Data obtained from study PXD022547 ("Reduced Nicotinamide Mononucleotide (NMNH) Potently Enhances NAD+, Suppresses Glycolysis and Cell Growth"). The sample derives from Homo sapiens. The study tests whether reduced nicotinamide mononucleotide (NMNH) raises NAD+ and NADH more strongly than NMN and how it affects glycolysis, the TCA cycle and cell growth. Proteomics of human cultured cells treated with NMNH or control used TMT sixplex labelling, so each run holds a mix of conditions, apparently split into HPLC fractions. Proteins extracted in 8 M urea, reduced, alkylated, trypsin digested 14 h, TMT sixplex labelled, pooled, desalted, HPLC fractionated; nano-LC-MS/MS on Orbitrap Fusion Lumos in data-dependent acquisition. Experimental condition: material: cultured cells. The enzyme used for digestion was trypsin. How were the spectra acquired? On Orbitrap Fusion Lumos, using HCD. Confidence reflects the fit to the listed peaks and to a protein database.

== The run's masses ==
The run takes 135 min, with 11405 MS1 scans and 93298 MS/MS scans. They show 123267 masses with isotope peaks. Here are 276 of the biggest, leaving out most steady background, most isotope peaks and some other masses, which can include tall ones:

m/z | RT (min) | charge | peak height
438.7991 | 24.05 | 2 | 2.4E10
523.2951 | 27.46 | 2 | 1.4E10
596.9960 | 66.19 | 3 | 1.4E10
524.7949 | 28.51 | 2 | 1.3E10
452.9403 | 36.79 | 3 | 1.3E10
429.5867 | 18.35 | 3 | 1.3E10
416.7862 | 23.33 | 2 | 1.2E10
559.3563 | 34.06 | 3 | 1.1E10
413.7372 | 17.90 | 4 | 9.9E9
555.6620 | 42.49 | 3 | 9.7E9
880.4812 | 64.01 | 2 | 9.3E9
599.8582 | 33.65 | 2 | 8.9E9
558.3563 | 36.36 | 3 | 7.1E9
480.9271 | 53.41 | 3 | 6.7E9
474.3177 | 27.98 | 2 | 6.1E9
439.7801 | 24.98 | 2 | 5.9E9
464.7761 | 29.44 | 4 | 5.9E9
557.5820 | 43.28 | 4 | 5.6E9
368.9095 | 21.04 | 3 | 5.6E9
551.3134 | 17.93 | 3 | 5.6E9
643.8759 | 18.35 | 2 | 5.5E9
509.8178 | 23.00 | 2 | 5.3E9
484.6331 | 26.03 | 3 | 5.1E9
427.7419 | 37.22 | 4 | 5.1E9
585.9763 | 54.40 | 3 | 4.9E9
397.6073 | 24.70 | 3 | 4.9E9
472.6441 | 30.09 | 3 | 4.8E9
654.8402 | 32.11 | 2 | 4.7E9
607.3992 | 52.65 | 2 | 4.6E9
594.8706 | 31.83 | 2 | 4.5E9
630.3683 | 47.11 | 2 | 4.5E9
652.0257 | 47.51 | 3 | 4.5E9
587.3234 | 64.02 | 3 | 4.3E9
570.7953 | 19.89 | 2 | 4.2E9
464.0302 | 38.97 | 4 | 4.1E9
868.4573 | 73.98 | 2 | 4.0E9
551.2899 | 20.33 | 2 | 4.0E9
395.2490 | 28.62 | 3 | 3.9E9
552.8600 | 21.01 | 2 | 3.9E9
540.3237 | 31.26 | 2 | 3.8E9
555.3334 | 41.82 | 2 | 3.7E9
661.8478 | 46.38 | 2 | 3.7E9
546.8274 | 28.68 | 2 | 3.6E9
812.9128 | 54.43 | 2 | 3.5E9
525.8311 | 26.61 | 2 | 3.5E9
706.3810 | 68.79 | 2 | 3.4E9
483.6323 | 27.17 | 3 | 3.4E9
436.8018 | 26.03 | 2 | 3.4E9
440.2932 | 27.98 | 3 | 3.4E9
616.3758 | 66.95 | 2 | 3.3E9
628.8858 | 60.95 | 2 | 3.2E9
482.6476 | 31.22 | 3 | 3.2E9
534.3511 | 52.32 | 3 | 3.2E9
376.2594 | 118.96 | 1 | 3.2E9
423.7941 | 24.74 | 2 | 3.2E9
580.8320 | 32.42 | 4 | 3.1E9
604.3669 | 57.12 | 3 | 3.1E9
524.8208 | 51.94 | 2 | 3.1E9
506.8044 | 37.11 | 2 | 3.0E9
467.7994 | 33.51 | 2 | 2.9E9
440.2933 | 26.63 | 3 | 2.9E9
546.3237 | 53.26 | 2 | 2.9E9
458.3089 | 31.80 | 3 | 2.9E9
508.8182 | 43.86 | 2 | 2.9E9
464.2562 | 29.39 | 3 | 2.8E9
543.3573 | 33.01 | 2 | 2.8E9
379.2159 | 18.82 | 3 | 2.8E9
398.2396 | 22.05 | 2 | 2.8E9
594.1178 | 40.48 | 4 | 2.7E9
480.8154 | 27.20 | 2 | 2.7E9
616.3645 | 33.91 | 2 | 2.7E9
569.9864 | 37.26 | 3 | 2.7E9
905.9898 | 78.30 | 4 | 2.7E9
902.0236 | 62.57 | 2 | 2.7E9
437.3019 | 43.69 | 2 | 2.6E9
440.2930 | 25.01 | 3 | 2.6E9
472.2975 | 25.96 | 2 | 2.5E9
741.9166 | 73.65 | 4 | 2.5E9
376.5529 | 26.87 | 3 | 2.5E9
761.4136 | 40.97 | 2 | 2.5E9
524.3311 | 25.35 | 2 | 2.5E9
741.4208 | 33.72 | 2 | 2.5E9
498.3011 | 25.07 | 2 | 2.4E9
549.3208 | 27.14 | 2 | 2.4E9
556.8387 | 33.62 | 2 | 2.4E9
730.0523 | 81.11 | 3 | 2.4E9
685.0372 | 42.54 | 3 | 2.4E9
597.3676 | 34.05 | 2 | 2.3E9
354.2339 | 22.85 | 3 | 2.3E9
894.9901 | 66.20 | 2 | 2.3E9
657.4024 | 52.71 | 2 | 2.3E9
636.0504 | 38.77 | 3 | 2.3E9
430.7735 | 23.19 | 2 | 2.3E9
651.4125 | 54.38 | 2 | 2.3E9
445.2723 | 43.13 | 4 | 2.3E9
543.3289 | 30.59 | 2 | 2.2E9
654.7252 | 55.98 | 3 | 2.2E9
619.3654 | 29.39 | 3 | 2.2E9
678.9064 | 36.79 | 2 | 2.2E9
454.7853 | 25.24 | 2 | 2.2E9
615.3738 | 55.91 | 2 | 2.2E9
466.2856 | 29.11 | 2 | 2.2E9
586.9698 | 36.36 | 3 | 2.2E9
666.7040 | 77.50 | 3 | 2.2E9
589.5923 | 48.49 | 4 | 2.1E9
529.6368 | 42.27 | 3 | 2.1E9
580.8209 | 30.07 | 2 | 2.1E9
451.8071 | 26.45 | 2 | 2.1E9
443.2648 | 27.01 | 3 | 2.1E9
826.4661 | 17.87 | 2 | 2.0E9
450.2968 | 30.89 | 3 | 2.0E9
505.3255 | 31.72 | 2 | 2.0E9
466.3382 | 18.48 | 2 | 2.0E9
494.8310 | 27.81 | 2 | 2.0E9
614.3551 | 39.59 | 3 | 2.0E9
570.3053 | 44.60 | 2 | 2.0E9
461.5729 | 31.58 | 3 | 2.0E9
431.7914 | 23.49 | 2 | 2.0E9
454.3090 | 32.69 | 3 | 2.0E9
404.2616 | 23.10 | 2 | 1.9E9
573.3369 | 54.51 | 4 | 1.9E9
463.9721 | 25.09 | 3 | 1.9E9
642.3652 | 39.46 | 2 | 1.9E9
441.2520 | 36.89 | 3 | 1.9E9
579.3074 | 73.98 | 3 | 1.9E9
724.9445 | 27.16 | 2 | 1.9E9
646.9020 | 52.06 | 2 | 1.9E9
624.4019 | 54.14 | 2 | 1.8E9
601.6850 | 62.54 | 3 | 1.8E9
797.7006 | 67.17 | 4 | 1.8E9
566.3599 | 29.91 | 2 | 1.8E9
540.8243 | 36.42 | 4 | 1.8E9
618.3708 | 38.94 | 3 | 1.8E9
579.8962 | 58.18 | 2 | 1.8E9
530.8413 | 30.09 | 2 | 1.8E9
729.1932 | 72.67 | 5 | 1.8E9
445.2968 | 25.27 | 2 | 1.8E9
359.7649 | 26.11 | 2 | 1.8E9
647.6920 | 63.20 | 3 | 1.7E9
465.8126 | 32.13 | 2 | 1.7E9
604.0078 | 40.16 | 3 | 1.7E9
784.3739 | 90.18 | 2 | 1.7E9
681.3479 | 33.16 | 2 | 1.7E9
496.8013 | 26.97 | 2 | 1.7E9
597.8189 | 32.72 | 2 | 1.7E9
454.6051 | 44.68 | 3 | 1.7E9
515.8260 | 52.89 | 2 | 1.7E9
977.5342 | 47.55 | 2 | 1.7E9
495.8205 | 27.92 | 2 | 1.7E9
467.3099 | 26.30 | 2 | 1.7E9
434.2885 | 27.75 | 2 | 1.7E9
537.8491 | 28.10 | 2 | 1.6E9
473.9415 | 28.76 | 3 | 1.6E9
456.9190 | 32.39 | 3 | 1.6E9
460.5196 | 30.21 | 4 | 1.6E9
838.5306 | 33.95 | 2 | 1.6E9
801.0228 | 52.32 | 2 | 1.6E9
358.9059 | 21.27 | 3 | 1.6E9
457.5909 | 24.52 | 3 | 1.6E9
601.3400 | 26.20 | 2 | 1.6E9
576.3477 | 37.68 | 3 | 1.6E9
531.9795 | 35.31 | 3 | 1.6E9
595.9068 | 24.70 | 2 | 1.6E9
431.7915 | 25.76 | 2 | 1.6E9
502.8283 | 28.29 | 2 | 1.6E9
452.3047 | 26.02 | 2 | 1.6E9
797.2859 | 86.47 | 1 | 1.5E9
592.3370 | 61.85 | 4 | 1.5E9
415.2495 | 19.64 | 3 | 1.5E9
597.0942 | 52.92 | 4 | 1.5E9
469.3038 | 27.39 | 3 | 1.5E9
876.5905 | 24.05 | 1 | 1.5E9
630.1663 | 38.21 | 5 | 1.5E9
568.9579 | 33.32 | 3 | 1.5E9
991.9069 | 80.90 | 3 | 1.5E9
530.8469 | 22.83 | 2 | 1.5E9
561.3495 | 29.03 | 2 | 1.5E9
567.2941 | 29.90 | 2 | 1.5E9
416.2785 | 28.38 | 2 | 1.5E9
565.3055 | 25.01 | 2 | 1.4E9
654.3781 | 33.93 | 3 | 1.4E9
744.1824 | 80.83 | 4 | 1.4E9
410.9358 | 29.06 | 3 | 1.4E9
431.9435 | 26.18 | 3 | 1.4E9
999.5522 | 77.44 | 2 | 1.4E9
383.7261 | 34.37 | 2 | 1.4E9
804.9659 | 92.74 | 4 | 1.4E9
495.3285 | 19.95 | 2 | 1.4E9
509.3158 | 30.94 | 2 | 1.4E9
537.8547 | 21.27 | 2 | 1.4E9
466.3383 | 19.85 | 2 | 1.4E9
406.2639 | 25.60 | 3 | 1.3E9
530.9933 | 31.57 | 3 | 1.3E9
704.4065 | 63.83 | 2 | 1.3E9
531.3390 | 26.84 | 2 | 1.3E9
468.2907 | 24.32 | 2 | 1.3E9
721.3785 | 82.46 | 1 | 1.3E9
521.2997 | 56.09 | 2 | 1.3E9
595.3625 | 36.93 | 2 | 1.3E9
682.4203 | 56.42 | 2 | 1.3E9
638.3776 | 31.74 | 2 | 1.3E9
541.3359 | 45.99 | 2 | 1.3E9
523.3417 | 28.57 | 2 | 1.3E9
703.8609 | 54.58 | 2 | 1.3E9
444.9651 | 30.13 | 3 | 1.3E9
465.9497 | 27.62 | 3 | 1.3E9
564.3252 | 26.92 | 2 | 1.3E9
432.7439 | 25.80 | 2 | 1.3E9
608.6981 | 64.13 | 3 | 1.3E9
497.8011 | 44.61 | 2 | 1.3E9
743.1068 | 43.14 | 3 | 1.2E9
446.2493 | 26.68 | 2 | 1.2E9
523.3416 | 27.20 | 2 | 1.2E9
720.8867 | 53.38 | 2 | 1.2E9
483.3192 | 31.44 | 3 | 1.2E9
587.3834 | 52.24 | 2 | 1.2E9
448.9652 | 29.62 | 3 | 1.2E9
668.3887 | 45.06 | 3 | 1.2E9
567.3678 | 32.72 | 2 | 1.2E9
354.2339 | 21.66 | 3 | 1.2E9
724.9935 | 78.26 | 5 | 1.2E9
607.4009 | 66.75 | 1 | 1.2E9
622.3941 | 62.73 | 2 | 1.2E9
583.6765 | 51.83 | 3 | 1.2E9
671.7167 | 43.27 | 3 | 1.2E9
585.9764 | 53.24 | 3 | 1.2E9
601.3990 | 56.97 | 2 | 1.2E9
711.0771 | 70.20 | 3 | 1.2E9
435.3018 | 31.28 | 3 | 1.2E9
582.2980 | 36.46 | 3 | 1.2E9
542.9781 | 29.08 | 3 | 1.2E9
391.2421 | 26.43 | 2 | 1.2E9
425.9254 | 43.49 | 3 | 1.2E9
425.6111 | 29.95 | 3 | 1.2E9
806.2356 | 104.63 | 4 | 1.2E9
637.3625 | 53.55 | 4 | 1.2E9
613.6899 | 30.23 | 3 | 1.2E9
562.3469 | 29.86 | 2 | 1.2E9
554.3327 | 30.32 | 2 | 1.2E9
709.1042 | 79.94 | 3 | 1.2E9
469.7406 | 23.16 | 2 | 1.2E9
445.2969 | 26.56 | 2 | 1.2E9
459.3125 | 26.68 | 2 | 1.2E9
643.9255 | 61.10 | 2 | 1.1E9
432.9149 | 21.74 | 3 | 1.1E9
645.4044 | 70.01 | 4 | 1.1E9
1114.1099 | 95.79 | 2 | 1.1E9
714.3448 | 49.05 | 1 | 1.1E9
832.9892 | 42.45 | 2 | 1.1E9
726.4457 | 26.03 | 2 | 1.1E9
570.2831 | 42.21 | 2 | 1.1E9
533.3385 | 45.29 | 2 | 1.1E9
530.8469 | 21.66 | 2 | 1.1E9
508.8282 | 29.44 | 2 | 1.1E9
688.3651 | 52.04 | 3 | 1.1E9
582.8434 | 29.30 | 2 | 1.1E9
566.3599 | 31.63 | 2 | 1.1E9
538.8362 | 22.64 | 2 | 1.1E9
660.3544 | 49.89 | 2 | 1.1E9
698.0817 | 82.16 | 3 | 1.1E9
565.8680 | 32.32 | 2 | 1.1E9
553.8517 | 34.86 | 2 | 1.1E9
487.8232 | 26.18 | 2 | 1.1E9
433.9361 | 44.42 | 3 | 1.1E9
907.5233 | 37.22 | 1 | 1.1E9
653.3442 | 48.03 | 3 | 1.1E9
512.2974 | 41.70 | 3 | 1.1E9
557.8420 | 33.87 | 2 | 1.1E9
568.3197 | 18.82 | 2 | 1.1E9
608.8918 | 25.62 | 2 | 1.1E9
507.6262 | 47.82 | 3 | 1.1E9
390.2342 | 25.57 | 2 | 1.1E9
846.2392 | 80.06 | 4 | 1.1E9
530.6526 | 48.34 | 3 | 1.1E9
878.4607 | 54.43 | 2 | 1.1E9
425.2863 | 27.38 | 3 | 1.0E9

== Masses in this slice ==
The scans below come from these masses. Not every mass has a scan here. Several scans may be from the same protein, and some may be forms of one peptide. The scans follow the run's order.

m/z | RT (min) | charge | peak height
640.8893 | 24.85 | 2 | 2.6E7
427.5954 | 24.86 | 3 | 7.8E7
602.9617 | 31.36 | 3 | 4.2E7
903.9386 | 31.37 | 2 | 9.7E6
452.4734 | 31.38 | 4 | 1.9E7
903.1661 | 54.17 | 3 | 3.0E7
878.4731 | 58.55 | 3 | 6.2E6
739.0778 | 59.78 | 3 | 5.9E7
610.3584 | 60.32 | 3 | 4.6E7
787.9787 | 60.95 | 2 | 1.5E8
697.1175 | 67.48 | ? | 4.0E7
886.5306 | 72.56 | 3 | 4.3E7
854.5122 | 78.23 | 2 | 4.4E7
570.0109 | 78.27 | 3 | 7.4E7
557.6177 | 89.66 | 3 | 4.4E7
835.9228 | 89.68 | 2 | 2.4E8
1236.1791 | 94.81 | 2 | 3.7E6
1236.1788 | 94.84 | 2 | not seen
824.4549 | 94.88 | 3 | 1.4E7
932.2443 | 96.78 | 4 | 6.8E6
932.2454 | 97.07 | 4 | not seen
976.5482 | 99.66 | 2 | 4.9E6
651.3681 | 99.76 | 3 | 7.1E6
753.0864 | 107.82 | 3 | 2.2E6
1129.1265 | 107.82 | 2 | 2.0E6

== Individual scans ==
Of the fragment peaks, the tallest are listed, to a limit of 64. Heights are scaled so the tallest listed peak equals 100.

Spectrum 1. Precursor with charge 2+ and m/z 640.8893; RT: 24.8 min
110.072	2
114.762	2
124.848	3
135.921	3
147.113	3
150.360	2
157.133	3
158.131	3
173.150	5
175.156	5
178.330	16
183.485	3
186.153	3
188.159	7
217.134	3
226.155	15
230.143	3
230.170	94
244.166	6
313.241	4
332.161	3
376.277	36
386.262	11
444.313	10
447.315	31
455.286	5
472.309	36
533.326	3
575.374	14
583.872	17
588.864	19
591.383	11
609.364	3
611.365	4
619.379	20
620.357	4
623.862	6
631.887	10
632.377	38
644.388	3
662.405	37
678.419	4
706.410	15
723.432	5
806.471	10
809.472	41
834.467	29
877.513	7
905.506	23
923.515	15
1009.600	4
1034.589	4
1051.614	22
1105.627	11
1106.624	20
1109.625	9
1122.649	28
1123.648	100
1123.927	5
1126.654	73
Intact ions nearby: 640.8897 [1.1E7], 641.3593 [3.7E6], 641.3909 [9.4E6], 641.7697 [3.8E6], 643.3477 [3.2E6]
Possible identities:
#1 NK[TMT6plex]FSQAK[TMT6plex] 0.99
Protein: PSME3-interacting protein (PSME3IP1, Q9GZU8)
Ions assigned:
230.170 tag ion
376.277 y1
444.313 a2
447.315 y2
455.286 b2-NH3
472.309 b2
575.374 y3
583.872 y6^2
591.383 a3
619.379 b3
631.887 precursor-H2O^2
632.377 precursor-NH3^2
662.405 y4
678.419 a4
706.410 b4
806.471 a5
809.472 y5
834.467 b5
877.513 a6
905.506 b6

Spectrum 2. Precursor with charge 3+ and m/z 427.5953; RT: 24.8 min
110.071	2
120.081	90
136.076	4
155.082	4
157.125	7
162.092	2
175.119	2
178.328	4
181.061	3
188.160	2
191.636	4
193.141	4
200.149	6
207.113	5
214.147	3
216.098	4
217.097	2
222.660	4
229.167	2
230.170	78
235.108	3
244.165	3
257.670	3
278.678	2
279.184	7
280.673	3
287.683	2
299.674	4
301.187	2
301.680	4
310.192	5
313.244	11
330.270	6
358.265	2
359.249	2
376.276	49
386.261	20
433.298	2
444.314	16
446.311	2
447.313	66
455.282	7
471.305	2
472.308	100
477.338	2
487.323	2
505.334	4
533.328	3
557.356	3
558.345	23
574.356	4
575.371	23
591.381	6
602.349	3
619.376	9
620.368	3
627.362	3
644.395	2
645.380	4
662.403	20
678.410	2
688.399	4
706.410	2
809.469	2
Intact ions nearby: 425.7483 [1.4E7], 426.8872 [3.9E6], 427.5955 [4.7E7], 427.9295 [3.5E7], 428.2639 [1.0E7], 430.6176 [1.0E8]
The same neutral mass as scan 1, at another charge and at about the same time. Recurring here: scan 1's b2, b3, b4, y1, y2, y3, y4 and y5.
Possible identities:
#1 NK[TMT6plex]FSQAK[TMT6plex] 0.98
Protein: PSME3-interacting protein (PSME3IP1, Q9GZU8)
Ions assigned:
120.081 imm(F)
207.113 internal-FS-CO
216.098 internal-SQ
217.097 internal-FS-H2O
230.170 tag ion
235.108 internal-FS
301.187 b3-H2O^2
301.680 b3-NH3^2
310.192 b3^2
358.265 y1-H2O
359.249 y1-NH3
376.276 y1
444.314 a2
447.313 y2
455.282 b2-NH3
472.308 b2
477.338 internal-K[TMT6plex]F-CO
505.334 internal-K[TMT6plex]F
558.345 y3-NH3
575.371 y3
591.381 a3
602.349 b3-NH3
619.376 b3
644.395 y4-H2O
645.380 y4-NH3
662.403 y4
678.410 a4
688.399 b4-H2O
706.410 b4
809.469 y5

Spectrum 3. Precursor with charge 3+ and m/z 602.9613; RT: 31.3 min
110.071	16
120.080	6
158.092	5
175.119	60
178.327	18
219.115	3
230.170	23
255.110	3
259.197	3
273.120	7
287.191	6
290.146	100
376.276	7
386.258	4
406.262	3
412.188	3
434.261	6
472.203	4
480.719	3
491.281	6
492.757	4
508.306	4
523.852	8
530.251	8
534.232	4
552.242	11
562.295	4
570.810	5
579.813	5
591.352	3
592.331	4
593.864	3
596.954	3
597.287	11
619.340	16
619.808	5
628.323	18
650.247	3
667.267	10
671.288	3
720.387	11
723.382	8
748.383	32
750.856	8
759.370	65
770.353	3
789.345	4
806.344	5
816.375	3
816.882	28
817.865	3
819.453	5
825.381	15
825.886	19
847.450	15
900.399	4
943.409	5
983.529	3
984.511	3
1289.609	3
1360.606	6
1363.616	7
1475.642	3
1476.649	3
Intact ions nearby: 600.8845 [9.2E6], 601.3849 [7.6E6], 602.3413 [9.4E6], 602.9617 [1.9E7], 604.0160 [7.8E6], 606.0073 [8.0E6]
Possible identities:
#1 [TMT6plex]-GFGQEVHRDFDDR 0.99
Protein: SR-related and CTD-associated factor 8 (SCAF8, Q9UPN6)
Ions assigned:
110.071 imm(H)
120.080 imm(F)
158.092 y1-NH3
175.119 y1
230.170 tag ion
259.197 a1
273.120 y2-NH3
287.191 b1
290.146 y2
406.262 a2
412.188 y6^2
434.261 b2
472.203 y7-NH3^2
480.719 y7^2
491.281 b3
492.757 b7^2
530.251 y8^2
534.232 y4-H2O
552.242 y4
562.295 b8-NH3^2
570.810 b8^2
596.954 precursor-H2O^3
597.287 precursor-NH3^3
619.340 b4
619.808 b9-NH3^2
628.323 b9^2
650.247 y5-NH3
667.267 y5
720.387 a5
748.383 b5
750.856 b11-NH3^2
759.370 b11^2
806.344 y6-NH3
816.882 b12^2
819.453 a6
847.450 b6
943.409 y7-NH3
984.511 b7

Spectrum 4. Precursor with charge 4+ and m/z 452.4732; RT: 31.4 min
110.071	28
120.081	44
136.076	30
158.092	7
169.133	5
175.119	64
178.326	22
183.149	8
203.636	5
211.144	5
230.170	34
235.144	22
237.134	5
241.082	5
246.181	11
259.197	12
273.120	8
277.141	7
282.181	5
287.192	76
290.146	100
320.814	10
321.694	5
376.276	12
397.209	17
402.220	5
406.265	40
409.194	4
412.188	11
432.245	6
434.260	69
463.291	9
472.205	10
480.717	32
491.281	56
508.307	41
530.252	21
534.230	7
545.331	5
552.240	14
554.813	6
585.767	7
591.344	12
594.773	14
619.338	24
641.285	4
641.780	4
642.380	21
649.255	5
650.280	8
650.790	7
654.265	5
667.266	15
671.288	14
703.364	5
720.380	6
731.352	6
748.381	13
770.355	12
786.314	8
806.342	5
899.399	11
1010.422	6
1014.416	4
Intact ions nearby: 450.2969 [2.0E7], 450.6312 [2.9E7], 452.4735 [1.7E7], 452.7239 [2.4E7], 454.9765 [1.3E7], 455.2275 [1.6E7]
Same neutral mass as scan 3, in a different charge state and at about the same time. The peaks in common include scan 3's b5, y1, y2, y4, y5, y6^2, y7^2 and y8^2.
Possible identities:
#1 [TMT6plex]-GFGQEVHRDFDDR 0.99
Protein: SR-related and CTD-associated factor 8 (SCAF8, Q9UPN6)
Ions assigned:
110.071 imm(H)
120.081 imm(F)
158.092 y1-NH3
175.119 y1
230.170 tag ion
237.134 internal-VH
259.197 a1
273.120 y2-NH3
287.192 b1
290.146 y2
320.814 y7^3
406.265 a2
409.194 internal-HRD
412.188 y6^2
434.260 b2
463.291 a3
472.205 y7-NH3^2
480.717 y7^2
491.281 b3
530.252 y8^2
534.230 y4-H2O
552.240 y4
585.767 y9-H2O^2
591.344 a4
594.773 y9^2
619.338 b4
649.255 y5-H2O
667.266 y5
731.352 b5-NH3
748.381 b5
806.342 y6-NH3

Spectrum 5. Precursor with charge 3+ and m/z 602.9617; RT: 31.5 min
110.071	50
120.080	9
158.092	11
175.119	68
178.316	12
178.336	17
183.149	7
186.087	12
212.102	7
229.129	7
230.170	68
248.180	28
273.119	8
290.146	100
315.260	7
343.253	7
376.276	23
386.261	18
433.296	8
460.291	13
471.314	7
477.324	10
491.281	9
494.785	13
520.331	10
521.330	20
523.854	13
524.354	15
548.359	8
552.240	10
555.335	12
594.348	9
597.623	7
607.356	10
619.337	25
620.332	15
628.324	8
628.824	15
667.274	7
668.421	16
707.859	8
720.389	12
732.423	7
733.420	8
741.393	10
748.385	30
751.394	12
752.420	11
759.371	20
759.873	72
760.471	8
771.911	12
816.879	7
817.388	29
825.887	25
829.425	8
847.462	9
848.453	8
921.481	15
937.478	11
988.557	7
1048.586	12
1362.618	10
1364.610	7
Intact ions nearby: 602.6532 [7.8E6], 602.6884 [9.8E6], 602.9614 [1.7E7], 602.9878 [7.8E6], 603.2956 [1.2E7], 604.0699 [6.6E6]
The same neutral mass as scan 4, in a different charge state and at about the same time. Recurring here: that scan's b3, b4, b5, y1, y2, y4 and y5.
Possible identities:
#1 [TMT6plex]-GFGQEVHRDFDDR 0.99
Protein: SR-related and CTD-associated factor 8 (SCAF8, Q9UPN6)
Ions assigned:
110.071 imm(H)
120.080 imm(F)
158.092 y1-NH3
175.119 y1
230.170 tag ion
273.119 y2-NH3
290.146 y2
491.281 b3
552.240 y4
619.337 b4
628.324 b9^2
667.274 y5
720.389 a5
748.385 b5
759.371 b11^2
816.879 b12^2
847.462 b6

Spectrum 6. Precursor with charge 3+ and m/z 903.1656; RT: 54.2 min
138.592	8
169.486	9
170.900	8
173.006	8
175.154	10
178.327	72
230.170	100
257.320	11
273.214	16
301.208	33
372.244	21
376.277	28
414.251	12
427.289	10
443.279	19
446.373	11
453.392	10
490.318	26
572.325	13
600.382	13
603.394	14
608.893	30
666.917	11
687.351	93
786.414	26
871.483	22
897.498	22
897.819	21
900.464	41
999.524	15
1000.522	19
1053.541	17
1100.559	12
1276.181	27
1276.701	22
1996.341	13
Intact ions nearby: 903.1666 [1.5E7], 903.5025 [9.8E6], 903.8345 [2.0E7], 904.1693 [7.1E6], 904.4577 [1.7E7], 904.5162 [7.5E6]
Possible identities:
#1 [TMT6plex]-AAAEDVNVTFEDQQK[TMT6plex]INK[TMT6plex] 0.99
Protein: Prefoldin subunit 4 (PFDN4, Q9NQP4)
Ions assigned:
230.170 tag ion
273.214 a1
301.208 b1
372.244 b2
376.277 y1
443.279 b3
490.318 y2
572.325 b4
600.382 y6-NH3^2
603.394 y3
608.893 y6^2
687.351 b5
786.414 b6
897.498 precursor-NH3^3
900.464 b7
999.524 b8

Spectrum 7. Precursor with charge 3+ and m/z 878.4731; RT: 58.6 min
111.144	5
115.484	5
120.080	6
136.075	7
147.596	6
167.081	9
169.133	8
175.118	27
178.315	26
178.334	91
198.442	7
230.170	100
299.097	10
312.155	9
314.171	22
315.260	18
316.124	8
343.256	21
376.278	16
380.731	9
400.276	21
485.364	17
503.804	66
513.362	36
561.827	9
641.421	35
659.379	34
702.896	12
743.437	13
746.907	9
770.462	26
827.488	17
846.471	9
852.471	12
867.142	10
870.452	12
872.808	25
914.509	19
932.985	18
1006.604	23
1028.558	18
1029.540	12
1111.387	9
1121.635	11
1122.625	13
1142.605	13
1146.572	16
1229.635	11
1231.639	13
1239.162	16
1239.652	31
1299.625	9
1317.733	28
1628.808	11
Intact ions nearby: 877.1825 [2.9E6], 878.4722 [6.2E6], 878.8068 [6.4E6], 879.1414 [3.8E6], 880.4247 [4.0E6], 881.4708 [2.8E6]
Possible identities:
#1 [TMT6plex]-LGLQEGSNNSSPVDFVNNK[TMT6plex]R 0.99
Protein: Sperm-associated antigen 5 (SPAG5, Q96R06)
Ions assigned:
120.080 imm(F)
175.118 y1
230.170 tag ion
312.155 internal-PVD
315.260 a1
316.124 internal-SNN
343.256 b1
380.731 y4^2
400.276 b2
485.364 a3
503.804 y6^2
513.362 b3
641.421 b4
659.379 y9^2
702.896 y10^2
743.437 y4-NH3
770.462 b5
827.488 b6
872.808 precursor-NH3^3
914.509 b7
1006.604 y6
1028.558 b8
1121.635 y7
1142.605 b9
1229.635 b10
1299.625 b11-NH3

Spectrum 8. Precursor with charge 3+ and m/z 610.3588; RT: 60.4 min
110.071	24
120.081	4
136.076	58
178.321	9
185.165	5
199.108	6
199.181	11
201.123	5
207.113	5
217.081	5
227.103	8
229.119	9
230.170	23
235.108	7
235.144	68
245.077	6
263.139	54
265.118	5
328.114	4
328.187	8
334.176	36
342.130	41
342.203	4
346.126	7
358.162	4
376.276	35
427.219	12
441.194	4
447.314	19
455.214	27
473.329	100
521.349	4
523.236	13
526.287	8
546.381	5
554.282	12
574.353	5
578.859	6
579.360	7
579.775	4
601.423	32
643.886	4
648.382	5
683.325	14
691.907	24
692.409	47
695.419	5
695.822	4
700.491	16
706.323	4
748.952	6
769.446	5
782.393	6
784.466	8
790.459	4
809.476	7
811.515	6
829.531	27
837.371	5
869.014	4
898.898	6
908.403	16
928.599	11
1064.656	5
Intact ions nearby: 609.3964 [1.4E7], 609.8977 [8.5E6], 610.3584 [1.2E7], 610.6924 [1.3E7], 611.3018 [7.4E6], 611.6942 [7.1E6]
Possible identities: no peptide assigned

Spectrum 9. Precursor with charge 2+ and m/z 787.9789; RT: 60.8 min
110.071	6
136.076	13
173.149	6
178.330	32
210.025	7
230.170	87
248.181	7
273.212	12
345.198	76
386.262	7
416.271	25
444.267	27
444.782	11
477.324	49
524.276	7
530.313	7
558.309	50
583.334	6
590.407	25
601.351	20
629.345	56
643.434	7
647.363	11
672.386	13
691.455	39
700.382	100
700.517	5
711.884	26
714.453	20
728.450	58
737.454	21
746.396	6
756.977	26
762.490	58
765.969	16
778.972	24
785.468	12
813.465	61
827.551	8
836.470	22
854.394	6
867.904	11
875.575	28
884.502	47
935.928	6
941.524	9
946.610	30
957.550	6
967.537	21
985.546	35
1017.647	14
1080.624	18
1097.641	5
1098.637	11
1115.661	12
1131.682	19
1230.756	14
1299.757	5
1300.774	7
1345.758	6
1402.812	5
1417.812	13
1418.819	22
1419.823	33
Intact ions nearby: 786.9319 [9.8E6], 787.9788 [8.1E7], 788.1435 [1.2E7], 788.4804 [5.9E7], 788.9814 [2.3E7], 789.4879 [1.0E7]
Possible identities: none found

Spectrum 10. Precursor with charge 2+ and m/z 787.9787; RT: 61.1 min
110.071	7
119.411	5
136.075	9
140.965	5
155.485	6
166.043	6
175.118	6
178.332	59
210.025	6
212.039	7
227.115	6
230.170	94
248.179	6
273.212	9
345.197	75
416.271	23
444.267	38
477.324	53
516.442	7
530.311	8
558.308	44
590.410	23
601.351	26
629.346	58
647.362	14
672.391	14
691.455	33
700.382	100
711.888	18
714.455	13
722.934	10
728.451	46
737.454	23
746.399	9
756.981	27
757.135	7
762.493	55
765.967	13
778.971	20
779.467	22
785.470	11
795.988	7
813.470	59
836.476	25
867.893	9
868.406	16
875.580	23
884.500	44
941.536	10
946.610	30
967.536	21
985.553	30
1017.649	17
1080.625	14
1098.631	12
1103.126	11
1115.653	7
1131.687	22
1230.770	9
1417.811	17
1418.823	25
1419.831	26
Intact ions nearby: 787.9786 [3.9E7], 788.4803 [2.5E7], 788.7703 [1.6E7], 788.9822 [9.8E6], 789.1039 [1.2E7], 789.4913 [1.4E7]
Possible identities: none found

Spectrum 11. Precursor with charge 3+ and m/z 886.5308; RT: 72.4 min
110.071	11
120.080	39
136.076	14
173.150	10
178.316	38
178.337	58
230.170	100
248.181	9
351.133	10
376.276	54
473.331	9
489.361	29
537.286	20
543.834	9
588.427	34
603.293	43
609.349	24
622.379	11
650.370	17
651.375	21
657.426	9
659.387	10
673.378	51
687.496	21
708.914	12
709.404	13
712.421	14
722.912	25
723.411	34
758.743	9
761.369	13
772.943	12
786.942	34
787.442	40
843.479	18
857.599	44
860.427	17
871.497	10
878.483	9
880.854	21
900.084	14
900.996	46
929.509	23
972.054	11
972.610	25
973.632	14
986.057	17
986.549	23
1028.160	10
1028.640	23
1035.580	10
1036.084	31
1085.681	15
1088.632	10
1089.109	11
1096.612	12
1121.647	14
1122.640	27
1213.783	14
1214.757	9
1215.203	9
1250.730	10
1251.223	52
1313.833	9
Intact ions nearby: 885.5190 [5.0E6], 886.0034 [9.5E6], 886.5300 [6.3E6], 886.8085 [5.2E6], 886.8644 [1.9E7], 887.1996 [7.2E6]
Possible identities:
#1 [TMT6plex]-GGSGDSAVK[TMT6plex]QVQIDGLVVLK[TMT6plex] 0.99
Protein: Eukaryotic translation initiation factor 3 subunit H (EIF3H, O15372)
Ions assigned:
230.170 tag ion
376.276 y1
489.361 y2
588.427 y3
603.293 b5
609.349 b9^2
673.378 b10^2
687.496 y4
722.912 b11^2
723.411 b11^2+i
761.369 b7
786.942 b12^2
787.442 b12^2+i
843.479 b13^2
857.599 y6
860.427 b8
880.854 precursor-NH3^3
900.996 b14^2
929.509 b15^2
986.057 b16^2
1028.160 y15^2
1035.580 b17^2
1085.681 y16^2
1213.783 y9

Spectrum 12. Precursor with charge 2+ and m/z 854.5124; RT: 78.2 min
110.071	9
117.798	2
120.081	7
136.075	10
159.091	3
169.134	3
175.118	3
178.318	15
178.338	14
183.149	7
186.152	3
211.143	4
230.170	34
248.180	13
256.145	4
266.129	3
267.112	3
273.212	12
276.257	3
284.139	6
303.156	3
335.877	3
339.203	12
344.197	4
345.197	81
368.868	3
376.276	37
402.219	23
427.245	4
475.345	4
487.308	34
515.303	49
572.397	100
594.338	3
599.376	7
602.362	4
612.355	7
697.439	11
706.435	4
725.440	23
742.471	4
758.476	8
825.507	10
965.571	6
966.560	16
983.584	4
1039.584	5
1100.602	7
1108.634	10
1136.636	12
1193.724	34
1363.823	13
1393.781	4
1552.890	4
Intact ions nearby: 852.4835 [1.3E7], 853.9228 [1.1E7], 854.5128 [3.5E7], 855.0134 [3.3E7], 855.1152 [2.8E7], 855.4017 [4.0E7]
Possible identities:
#1 [TMT6plex]-N[Deamidated]GIPIQPWPVK[TMT6plex] 0.99
Protein: 2'-5'-oligoadenylate synthase 3 (OAS3, Q9Y6K5)
Ions assigned:
159.091 imm(W)
183.149 internal-IP-CO
211.143 internal-IP
230.170 tag ion
256.145 internal-PW-CO
284.139 internal-PW
339.203 internal-PIQ
345.197 b1
376.276 y1
402.219 b2
475.345 y2
487.308 a3
515.303 b3
572.397 y3
612.355 b4
725.440 b5
758.476 y4
966.560 y6-NH3
983.584 y6
1108.634 a8
1136.636 b8
1193.724 y8
1363.823 y10

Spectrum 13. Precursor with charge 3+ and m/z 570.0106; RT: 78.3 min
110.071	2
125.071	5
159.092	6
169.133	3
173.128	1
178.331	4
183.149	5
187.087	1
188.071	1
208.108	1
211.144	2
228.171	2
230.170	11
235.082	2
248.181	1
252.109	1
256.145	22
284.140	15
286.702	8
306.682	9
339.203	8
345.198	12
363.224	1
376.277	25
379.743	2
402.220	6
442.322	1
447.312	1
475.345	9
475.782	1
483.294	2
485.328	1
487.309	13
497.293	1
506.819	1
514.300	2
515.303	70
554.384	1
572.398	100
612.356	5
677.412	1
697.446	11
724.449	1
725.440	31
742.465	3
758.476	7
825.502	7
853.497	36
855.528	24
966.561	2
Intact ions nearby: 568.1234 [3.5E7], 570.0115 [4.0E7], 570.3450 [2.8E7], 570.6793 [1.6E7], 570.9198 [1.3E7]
The same neutral mass as scan 12, at another charge and at about the same time. Recurring here: scan 12's b2, b3, b4, b5, y1, y2, y3 and y4.
Possible identities:
#1 [TMT6plex]-N[Deamidated]GIPIQPWPVK[TMT6plex] 0.99
Protein: 2'-5'-oligoadenylate synthase 3 (OAS3, Q9Y6K5)
Ions assigned:
159.092 imm(W)
183.149 internal-IP-CO
211.144 internal-IP
230.170 tag ion
256.145 internal-PW-CO
284.140 internal-PW
286.702 y3^2
339.203 internal-PIQ
345.198 b1
376.277 y1
379.743 y4^2
402.220 b2
475.345 y2
487.309 a3
497.293 b3-H2O
515.303 b3
554.384 y3-H2O
572.398 y3
612.356 b4
697.446 a5
725.440 b5
758.476 y4
825.502 a6
853.497 b6
855.528 y5
966.561 y6-NH3

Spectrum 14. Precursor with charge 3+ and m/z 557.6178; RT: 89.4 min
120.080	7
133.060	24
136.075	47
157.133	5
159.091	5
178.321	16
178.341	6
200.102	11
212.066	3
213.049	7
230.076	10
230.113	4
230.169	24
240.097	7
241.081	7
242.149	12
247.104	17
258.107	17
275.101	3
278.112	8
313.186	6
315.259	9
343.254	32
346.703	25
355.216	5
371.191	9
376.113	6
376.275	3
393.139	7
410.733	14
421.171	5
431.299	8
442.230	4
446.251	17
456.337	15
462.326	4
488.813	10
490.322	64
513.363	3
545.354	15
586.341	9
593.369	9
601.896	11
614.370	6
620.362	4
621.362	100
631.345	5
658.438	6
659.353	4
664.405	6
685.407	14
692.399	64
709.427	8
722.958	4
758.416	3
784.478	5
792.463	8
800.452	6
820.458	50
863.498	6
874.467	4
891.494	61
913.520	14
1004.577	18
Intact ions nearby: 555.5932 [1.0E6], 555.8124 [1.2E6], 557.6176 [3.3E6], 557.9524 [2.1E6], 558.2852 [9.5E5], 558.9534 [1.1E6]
Possible identities:
#1 [TMT6plex]-LFMAQALQEYNN 0.99
Protein: Eukaryotic translation initiation factor 3 subunit H (EIF3H, O15372)
Ions assigned:
120.080 imm(F)
133.060 y1
136.075 imm(Y)
200.102 internal-AQ
230.076 y2-NH3
230.113 internal-QE-CO
230.169 tag ion
240.097 internal-QE-H2O
242.149 internal-LQ
247.104 y2
258.107 internal-QE
278.112 internal-YN
313.186 internal-QAL
315.259 a1
343.254 b1
371.191 internal-LQE
393.139 y3-NH3
421.171 internal-QEY
442.230 internal-ALQE
462.326 a2
490.322 b2
593.369 a3
621.362 b3
664.405 a4
692.399 b4
792.463 a5
820.458 b5
863.498 a6
874.467 b6-NH3
891.494 b6
1004.577 b7

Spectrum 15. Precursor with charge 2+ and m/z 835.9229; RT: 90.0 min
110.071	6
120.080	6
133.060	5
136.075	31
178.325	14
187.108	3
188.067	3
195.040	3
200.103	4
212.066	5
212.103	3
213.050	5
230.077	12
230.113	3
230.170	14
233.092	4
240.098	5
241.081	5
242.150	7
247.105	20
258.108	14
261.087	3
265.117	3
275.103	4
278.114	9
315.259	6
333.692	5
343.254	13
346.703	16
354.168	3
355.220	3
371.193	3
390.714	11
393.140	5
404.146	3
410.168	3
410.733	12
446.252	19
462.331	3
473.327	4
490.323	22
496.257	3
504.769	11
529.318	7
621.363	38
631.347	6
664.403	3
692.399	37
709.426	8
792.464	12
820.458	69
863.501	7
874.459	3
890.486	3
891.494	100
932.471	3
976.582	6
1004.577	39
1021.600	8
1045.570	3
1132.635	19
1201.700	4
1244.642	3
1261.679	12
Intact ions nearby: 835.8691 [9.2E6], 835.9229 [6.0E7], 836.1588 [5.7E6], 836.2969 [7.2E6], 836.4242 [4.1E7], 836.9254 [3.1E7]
The same neutral mass as scan 14, at another charge. Shared peaks include scan 14's b2, b3, b4, b5, b6, b7, y1 and y2.
Possible identities:
#1 [TMT6plex]-LFMAQALQEYNN 0.99
Protein: Eukaryotic translation initiation factor 3 subunit H (EIF3H, O15372)
Ions assigned:
120.080 imm(F)
133.060 y1
136.075 imm(Y)
200.103 internal-AQ
230.077 y2-NH3
230.113 internal-QE-CO
230.170 tag ion
240.098 internal-QE-H2O
242.150 internal-LQ
247.105 y2
258.108 internal-QE
278.114 internal-YN
315.259 a1
343.254 b1
371.193 internal-LQE
393.140 y3-NH3
410.168 y3
462.331 a2
490.323 b2
621.363 b3
664.403 a4
692.399 b4
792.464 a5
820.458 b5
863.501 a6
891.494 b6
976.582 a7
1004.577 b7
1132.635 b8
1244.642 b9-NH3
1261.679 b9

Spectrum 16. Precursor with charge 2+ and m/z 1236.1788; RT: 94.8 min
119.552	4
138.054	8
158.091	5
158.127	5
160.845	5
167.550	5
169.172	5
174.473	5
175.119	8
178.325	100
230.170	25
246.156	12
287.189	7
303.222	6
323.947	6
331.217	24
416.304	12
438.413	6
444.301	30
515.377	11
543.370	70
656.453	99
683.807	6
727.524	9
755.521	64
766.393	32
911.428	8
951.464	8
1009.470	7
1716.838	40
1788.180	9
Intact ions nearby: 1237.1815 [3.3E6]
Possible identities:
#1 [TMT6plex]-TIVLVPSPLGQQQDMIFEAR 0.90
Protein: Sperm-associated antigen 5 (SPAG5, Q96R06)
Ions assigned:
158.091 y1-NH3
175.119 y1
230.170 tag ion
246.156 y2
303.222 a1
331.217 b1
416.304 a2
444.301 b2
515.377 a3
543.370 b3
656.453 b4
727.524 a5
755.521 b5
766.393 y6
1009.470 y8
1716.838 y15

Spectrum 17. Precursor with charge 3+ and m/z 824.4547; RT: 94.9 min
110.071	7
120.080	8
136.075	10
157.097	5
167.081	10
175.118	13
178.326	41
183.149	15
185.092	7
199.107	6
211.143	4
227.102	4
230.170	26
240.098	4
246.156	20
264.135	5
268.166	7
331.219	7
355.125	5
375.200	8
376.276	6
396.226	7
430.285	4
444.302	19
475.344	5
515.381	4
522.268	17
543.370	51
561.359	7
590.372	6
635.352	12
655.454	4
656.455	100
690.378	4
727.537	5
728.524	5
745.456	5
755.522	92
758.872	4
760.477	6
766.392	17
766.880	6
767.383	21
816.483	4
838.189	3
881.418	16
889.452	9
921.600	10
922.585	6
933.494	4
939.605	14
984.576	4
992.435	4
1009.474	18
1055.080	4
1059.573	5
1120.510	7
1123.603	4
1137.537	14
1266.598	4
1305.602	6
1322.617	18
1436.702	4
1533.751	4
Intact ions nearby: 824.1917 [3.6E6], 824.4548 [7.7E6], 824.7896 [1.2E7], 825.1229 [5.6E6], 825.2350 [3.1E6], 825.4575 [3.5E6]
The same neutral mass as scan 16, at another charge and at about the same time. Shared peaks include that scan's b2, b3, b4, b5, y1, y2, y6 and y8.
Possible identities:
#1 [TMT6plex]-TIVLVPSPLGQQQDMIFEAR 0.99
Protein: Sperm-associated antigen 5 (SPAG5, Q96R06)
Ions assigned:
120.080 imm(F)
157.097 internal-PS-CO
167.081 internal-PS-H2O
175.118 y1
183.149 internal-PL-CO
185.092 internal-PS
211.143 internal-PL
230.170 tag ion
246.156 y2
268.166 internal-PLG
331.219 b1
375.200 y3
396.226 internal-PLGQ
444.302 b2
515.381 a3
522.268 y4
543.370 b3
635.352 y5
656.455 b4
755.522 b5
766.392 y6
766.880 y13^2
881.418 y7
921.600 b7-H2O
939.605 b7
1009.474 y8
1120.510 y9-NH3
1137.537 y9
1322.617 y11
Probable second peptide in the scan: [TMT6plex]-IAFPSANEVFYNPVQEFNR/3 at m/z 824.42, with b3 561.359, b6 816.483, y7 889.452, b8 1059.573

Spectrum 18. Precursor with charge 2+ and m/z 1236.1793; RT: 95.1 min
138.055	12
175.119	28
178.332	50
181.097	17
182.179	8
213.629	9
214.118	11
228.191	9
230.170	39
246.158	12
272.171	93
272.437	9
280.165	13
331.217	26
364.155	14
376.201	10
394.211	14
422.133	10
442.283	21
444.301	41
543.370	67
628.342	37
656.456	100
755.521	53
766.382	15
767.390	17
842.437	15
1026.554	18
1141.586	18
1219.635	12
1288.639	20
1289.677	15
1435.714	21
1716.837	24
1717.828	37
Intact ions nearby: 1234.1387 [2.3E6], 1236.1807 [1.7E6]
The same precursor as scan 16 and at about the same time. Shared peaks include scan 16's b2, b3, b4, b5, y1, y2, y6 and y15.
Possible identities:
#1 [TMT6plex]-TIVLVPSPLGQQQDMIFEAR 0.90
Protein: Sperm-associated antigen 5 (SPAG5, Q96R06)
Ions assigned:
175.119 y1
230.170 tag ion
246.158 y2
331.217 b1
444.301 b2
543.370 b3
656.456 b4
755.521 b5
766.382 y6
1435.714 y12
1716.837 y15
1717.828 y15+i

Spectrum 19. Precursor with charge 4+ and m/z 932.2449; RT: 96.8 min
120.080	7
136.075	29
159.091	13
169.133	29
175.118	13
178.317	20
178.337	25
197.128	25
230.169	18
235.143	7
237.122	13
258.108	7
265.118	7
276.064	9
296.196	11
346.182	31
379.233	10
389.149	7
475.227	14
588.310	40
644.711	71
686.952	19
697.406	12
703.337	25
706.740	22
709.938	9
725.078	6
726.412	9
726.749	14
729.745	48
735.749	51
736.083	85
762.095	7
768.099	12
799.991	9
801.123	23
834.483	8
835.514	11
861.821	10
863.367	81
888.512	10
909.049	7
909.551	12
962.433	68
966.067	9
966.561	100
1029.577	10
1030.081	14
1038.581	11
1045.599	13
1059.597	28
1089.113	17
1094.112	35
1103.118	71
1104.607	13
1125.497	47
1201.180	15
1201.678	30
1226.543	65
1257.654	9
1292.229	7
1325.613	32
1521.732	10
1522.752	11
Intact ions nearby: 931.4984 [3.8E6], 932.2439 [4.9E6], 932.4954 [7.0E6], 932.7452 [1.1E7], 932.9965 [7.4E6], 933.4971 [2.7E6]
Possible identities:
#1 [TMT6plex]-WLK[TMT6plex]K[TMT6plex]EPEAFDWSPVVTYVC[Carbamidomethyl]DLEGNR 0.99
Protein: Nicotinamide N-methyltransferase (NNMT, P40261)
Ions assigned:
120.080 imm(F)
136.075 imm(Y)
159.091 imm(W)
169.133 internal-PV-CO
175.118 y1
197.128 internal-PV
230.169 tag ion
237.122 internal-TY-CO
265.118 internal-TY
276.064 internal-C[Carbamidomethyl]D
296.196 internal-PVV
346.182 y3
389.149 internal-C[Carbamidomethyl]DL
475.227 y4
588.310 y5
644.711 b10^3
686.952 b5^2
703.337 y6
706.740 b11^3
735.749 b12^3
736.083 b12^3+i
768.099 b13^3
799.991 b7^2
801.123 b14^3
835.514 b8^2
863.367 y7
909.049 b9^2
909.551 b9^2+i
962.433 y8
966.561 b10^2
1059.597 b11^2
1094.112 b12-H2O^2
1103.118 b12^2
1125.497 y9
1201.180 b14^2
1201.678 b14^2+i
1226.543 y10
1292.229 b16-H2O^2
1325.613 y11
1521.732 y13

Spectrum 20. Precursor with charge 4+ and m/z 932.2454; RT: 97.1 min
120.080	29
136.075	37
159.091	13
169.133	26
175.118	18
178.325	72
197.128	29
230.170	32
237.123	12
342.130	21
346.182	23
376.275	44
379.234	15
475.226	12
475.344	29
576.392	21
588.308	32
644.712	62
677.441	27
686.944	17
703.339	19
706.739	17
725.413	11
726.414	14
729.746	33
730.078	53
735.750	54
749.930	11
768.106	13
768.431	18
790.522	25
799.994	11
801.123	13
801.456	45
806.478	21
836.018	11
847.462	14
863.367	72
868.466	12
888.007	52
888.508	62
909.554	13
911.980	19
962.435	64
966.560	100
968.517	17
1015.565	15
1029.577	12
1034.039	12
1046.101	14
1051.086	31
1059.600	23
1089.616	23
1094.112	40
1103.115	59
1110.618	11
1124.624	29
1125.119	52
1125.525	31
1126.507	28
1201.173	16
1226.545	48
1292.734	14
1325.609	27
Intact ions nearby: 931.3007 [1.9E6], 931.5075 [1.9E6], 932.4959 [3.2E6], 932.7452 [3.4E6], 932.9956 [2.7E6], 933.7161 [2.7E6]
The same precursor as scan 19 and at about the same time. The peaks in common include scan 19's y3, y4, y5, y6, y7, y8, y10 and y11.
Possible identities:
#1 [TMT6plex]-WLK[TMT6plex]K[TMT6plex]EPEAFDWSPVVTYVC[Carbamidomethyl]DLEGNR 0.99
Protein: Nicotinamide N-methyltransferase (NNMT, P40261)
Ions assigned:
120.080 imm(F)
136.075 imm(Y)
159.091 imm(W)
169.133 internal-PV-CO
175.118 y1
197.128 internal-PV
230.170 tag ion
346.182 y3
475.226 y4
588.308 y5
644.712 b10^3
686.944 b5^2
703.339 y6
706.739 b11^3
735.750 b12^3
768.106 b13^3
799.994 b7^2
801.123 b14^3
863.367 y7
962.435 y8
966.560 b10^2
1051.086 b11-NH3^2
1059.600 b11^2
1094.112 b12-H2O^2
1103.115 b12^2
1201.173 b14^2
1226.545 y10
1292.734 b16-NH3^2
1325.609 y11

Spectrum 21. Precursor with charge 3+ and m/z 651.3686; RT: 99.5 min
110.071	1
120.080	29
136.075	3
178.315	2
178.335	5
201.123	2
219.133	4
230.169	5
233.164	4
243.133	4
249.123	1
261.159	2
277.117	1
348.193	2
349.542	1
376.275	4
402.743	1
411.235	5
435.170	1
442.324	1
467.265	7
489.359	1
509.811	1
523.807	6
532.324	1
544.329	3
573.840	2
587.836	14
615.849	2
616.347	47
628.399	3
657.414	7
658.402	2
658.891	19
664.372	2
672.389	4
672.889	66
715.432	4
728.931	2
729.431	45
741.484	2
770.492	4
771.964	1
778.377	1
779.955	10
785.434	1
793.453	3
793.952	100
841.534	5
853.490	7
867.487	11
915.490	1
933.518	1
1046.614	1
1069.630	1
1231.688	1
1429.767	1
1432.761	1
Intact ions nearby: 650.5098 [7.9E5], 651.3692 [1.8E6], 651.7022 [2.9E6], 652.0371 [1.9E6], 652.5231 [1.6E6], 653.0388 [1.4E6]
Possible identities:
#1 [TMT6plex]-GC[Carbamidomethyl]K[TMT6plex]ELQGLLEFLS 0.99
Protein: Sperm-associated antigen 5 (SPAG5, Q96R06)
Ions assigned:
120.080 imm(F)
201.123 y2-H2O
219.133 y2
230.169 tag ion
233.164 internal-FL-CO
243.133 internal-EL
249.123 internal-EF-CO
261.159 internal-FL
277.117 internal-EF
348.193 y3-H2O
402.743 b3^2
467.265 b4^2
523.807 b5^2
587.836 b6^2
616.347 b7^2
664.372 b8-NH3^2
672.889 b8^2
729.431 b9^2
785.434 b10-NH3^2
793.952 b10^2
867.487 b11^2
933.518 b4
1046.614 b5
1231.688 b7

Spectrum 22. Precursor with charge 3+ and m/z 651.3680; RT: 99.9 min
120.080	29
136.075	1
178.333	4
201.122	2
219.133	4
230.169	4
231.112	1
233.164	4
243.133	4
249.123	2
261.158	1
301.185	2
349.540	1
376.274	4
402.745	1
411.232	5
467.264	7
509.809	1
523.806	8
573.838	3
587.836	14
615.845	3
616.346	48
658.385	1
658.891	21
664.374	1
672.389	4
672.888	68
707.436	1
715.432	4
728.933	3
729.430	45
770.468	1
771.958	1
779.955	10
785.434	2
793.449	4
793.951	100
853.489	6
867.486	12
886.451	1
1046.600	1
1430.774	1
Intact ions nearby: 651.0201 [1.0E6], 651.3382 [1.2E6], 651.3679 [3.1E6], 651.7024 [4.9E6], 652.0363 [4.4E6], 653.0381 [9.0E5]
The same precursor as scan 21 and at about the same time. Recurring here: scan 21's b5^2, b6^2, b7^2, b8^2, b9^2, b10^2, b11^2 and y2.
Possible identities:
#1 [TMT6plex]-GC[Carbamidomethyl]K[TMT6plex]ELQGLLEFLS 0.99
Protein: Sperm-associated antigen 5 (SPAG5, Q96R06)
Ions assigned:
120.080 imm(F)
201.122 y2-H2O
219.133 y2
230.169 tag ion
233.164 internal-FL-CO
243.133 internal-EL
261.158 internal-FL
402.745 b3^2
467.264 b4^2
523.806 b5^2
587.836 b6^2
616.346 b7^2
664.374 b8-NH3^2
672.888 b8^2
729.430 b9^2
785.434 b10-NH3^2
793.951 b10^2
867.486 b11^2
1046.600 b5

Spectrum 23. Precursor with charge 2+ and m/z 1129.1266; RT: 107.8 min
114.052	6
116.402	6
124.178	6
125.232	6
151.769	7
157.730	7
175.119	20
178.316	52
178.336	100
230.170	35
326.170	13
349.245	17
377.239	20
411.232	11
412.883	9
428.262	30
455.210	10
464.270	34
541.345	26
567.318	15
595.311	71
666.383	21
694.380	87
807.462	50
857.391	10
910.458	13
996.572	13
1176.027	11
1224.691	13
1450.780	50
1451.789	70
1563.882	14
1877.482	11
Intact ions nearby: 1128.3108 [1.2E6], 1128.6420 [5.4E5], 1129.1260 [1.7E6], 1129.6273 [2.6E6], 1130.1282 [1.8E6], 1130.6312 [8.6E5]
Possible identities:
#1 [TMT6plex]-FSMVLPEVEAALAEIPGVR 0.99
Protein: Isochorismatase domain-containing protein 1 (ISOC1, Q96CN7)
Ions assigned:
175.119 y1
230.170 tag ion
326.170 internal-PEV
349.245 a1
377.239 b1
411.232 y4-NH3
428.262 y4
455.210 internal-PEVE
464.270 b2
541.345 y5
567.318 a3
595.311 b3
666.383 a4
694.380 b4
807.462 b5
996.572 y10
1224.691 y12
1450.780 y14
1451.789 y14+i
1563.882 y15

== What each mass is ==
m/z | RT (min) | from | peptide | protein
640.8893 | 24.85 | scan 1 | NK[TMT6plex]FSQAK[TMT6plex] | PSME3IP1
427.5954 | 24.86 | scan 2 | NK[TMT6plex]FSQAK[TMT6plex] | PSME3IP1
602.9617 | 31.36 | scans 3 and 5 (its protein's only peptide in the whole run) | [TMT6plex]-GFGQEVHRDFDDR | SCAF8 (rests on one peptide)
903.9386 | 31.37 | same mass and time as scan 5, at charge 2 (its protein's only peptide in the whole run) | [TMT6plex]-GFGQEVHRDFDDR | SCAF8 (rests on one peptide)
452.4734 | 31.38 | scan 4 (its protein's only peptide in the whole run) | [TMT6plex]-GFGQEVHRDFDDR | SCAF8 (rests on one peptide)
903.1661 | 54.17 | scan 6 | [TMT6plex]-AAAEDVNVTFEDQQK[TMT6plex]INK[TMT6plex] | PFDN4
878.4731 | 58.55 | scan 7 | [TMT6plex]-LGLQEGSNNSSPVDFVNNK[TMT6plex]R | SPAG5
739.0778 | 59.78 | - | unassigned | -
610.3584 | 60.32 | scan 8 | unassigned | -
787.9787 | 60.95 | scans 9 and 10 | unassigned | -
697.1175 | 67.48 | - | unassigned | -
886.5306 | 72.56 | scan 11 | [TMT6plex]-GGSGDSAVK[TMT6plex]QVQIDGLVVLK[TMT6plex] | EIF3H
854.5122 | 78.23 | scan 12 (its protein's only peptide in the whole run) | [TMT6plex]-N[Deamidated]GIPIQPWPVK[TMT6plex] | OAS3 (rests on one peptide)
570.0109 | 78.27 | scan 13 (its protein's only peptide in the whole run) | [TMT6plex]-N[Deamidated]GIPIQPWPVK[TMT6plex] | OAS3 (rests on one peptide)
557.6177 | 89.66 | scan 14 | [TMT6plex]-LFMAQALQEYNN | EIF3H
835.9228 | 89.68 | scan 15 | [TMT6plex]-LFMAQALQEYNN | EIF3H
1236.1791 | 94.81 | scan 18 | [TMT6plex]-TIVLVPSPLGQQQDMIFEAR | SPAG5
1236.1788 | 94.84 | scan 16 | [TMT6plex]-TIVLVPSPLGQQQDMIFEAR | SPAG5
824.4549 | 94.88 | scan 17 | [TMT6plex]-TIVLVPSPLGQQQDMIFEAR | SPAG5
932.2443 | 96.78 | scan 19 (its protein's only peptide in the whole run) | [TMT6plex]-WLK[TMT6plex]K[TMT6plex]EPEAFDWSPVVTYVC[Carbamidomethyl]DLEGNR | NNMT (rests on one peptide)
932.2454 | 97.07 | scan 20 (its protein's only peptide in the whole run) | [TMT6plex]-WLK[TMT6plex]K[TMT6plex]EPEAFDWSPVVTYVC[Carbamidomethyl]DLEGNR | NNMT (rests on one peptide)
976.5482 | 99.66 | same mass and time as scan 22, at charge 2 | [TMT6plex]-GC[Carbamidomethyl]K[TMT6plex]ELQGLLEFLS | SPAG5
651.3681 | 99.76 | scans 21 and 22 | [TMT6plex]-GC[Carbamidomethyl]K[TMT6plex]ELQGLLEFLS | SPAG5
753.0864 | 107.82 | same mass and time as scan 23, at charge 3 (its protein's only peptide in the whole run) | [TMT6plex]-FSMVLPEVEAALAEIPGVR | ISOC1 (rests on one peptide)
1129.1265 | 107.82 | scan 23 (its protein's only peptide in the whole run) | [TMT6plex]-FSMVLPEVEAALAEIPGVR | ISOC1 (rests on one peptide)

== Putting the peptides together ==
- Scans 7, 16, 17, 18, 21 and 22: 3 peptides of Sperm-associated antigen 5 (SPAG5, Q96R06). These scans cover residues 56-75, 129-148 and 1181-1193 of its 1193 residues.
- Scans 11, 14 and 15: 2 peptides of Eukaryotic translation initiation factor 3 subunit H (EIF3H, O15372). These scans cover residues 29-48 and 341-352 of its 352 residues.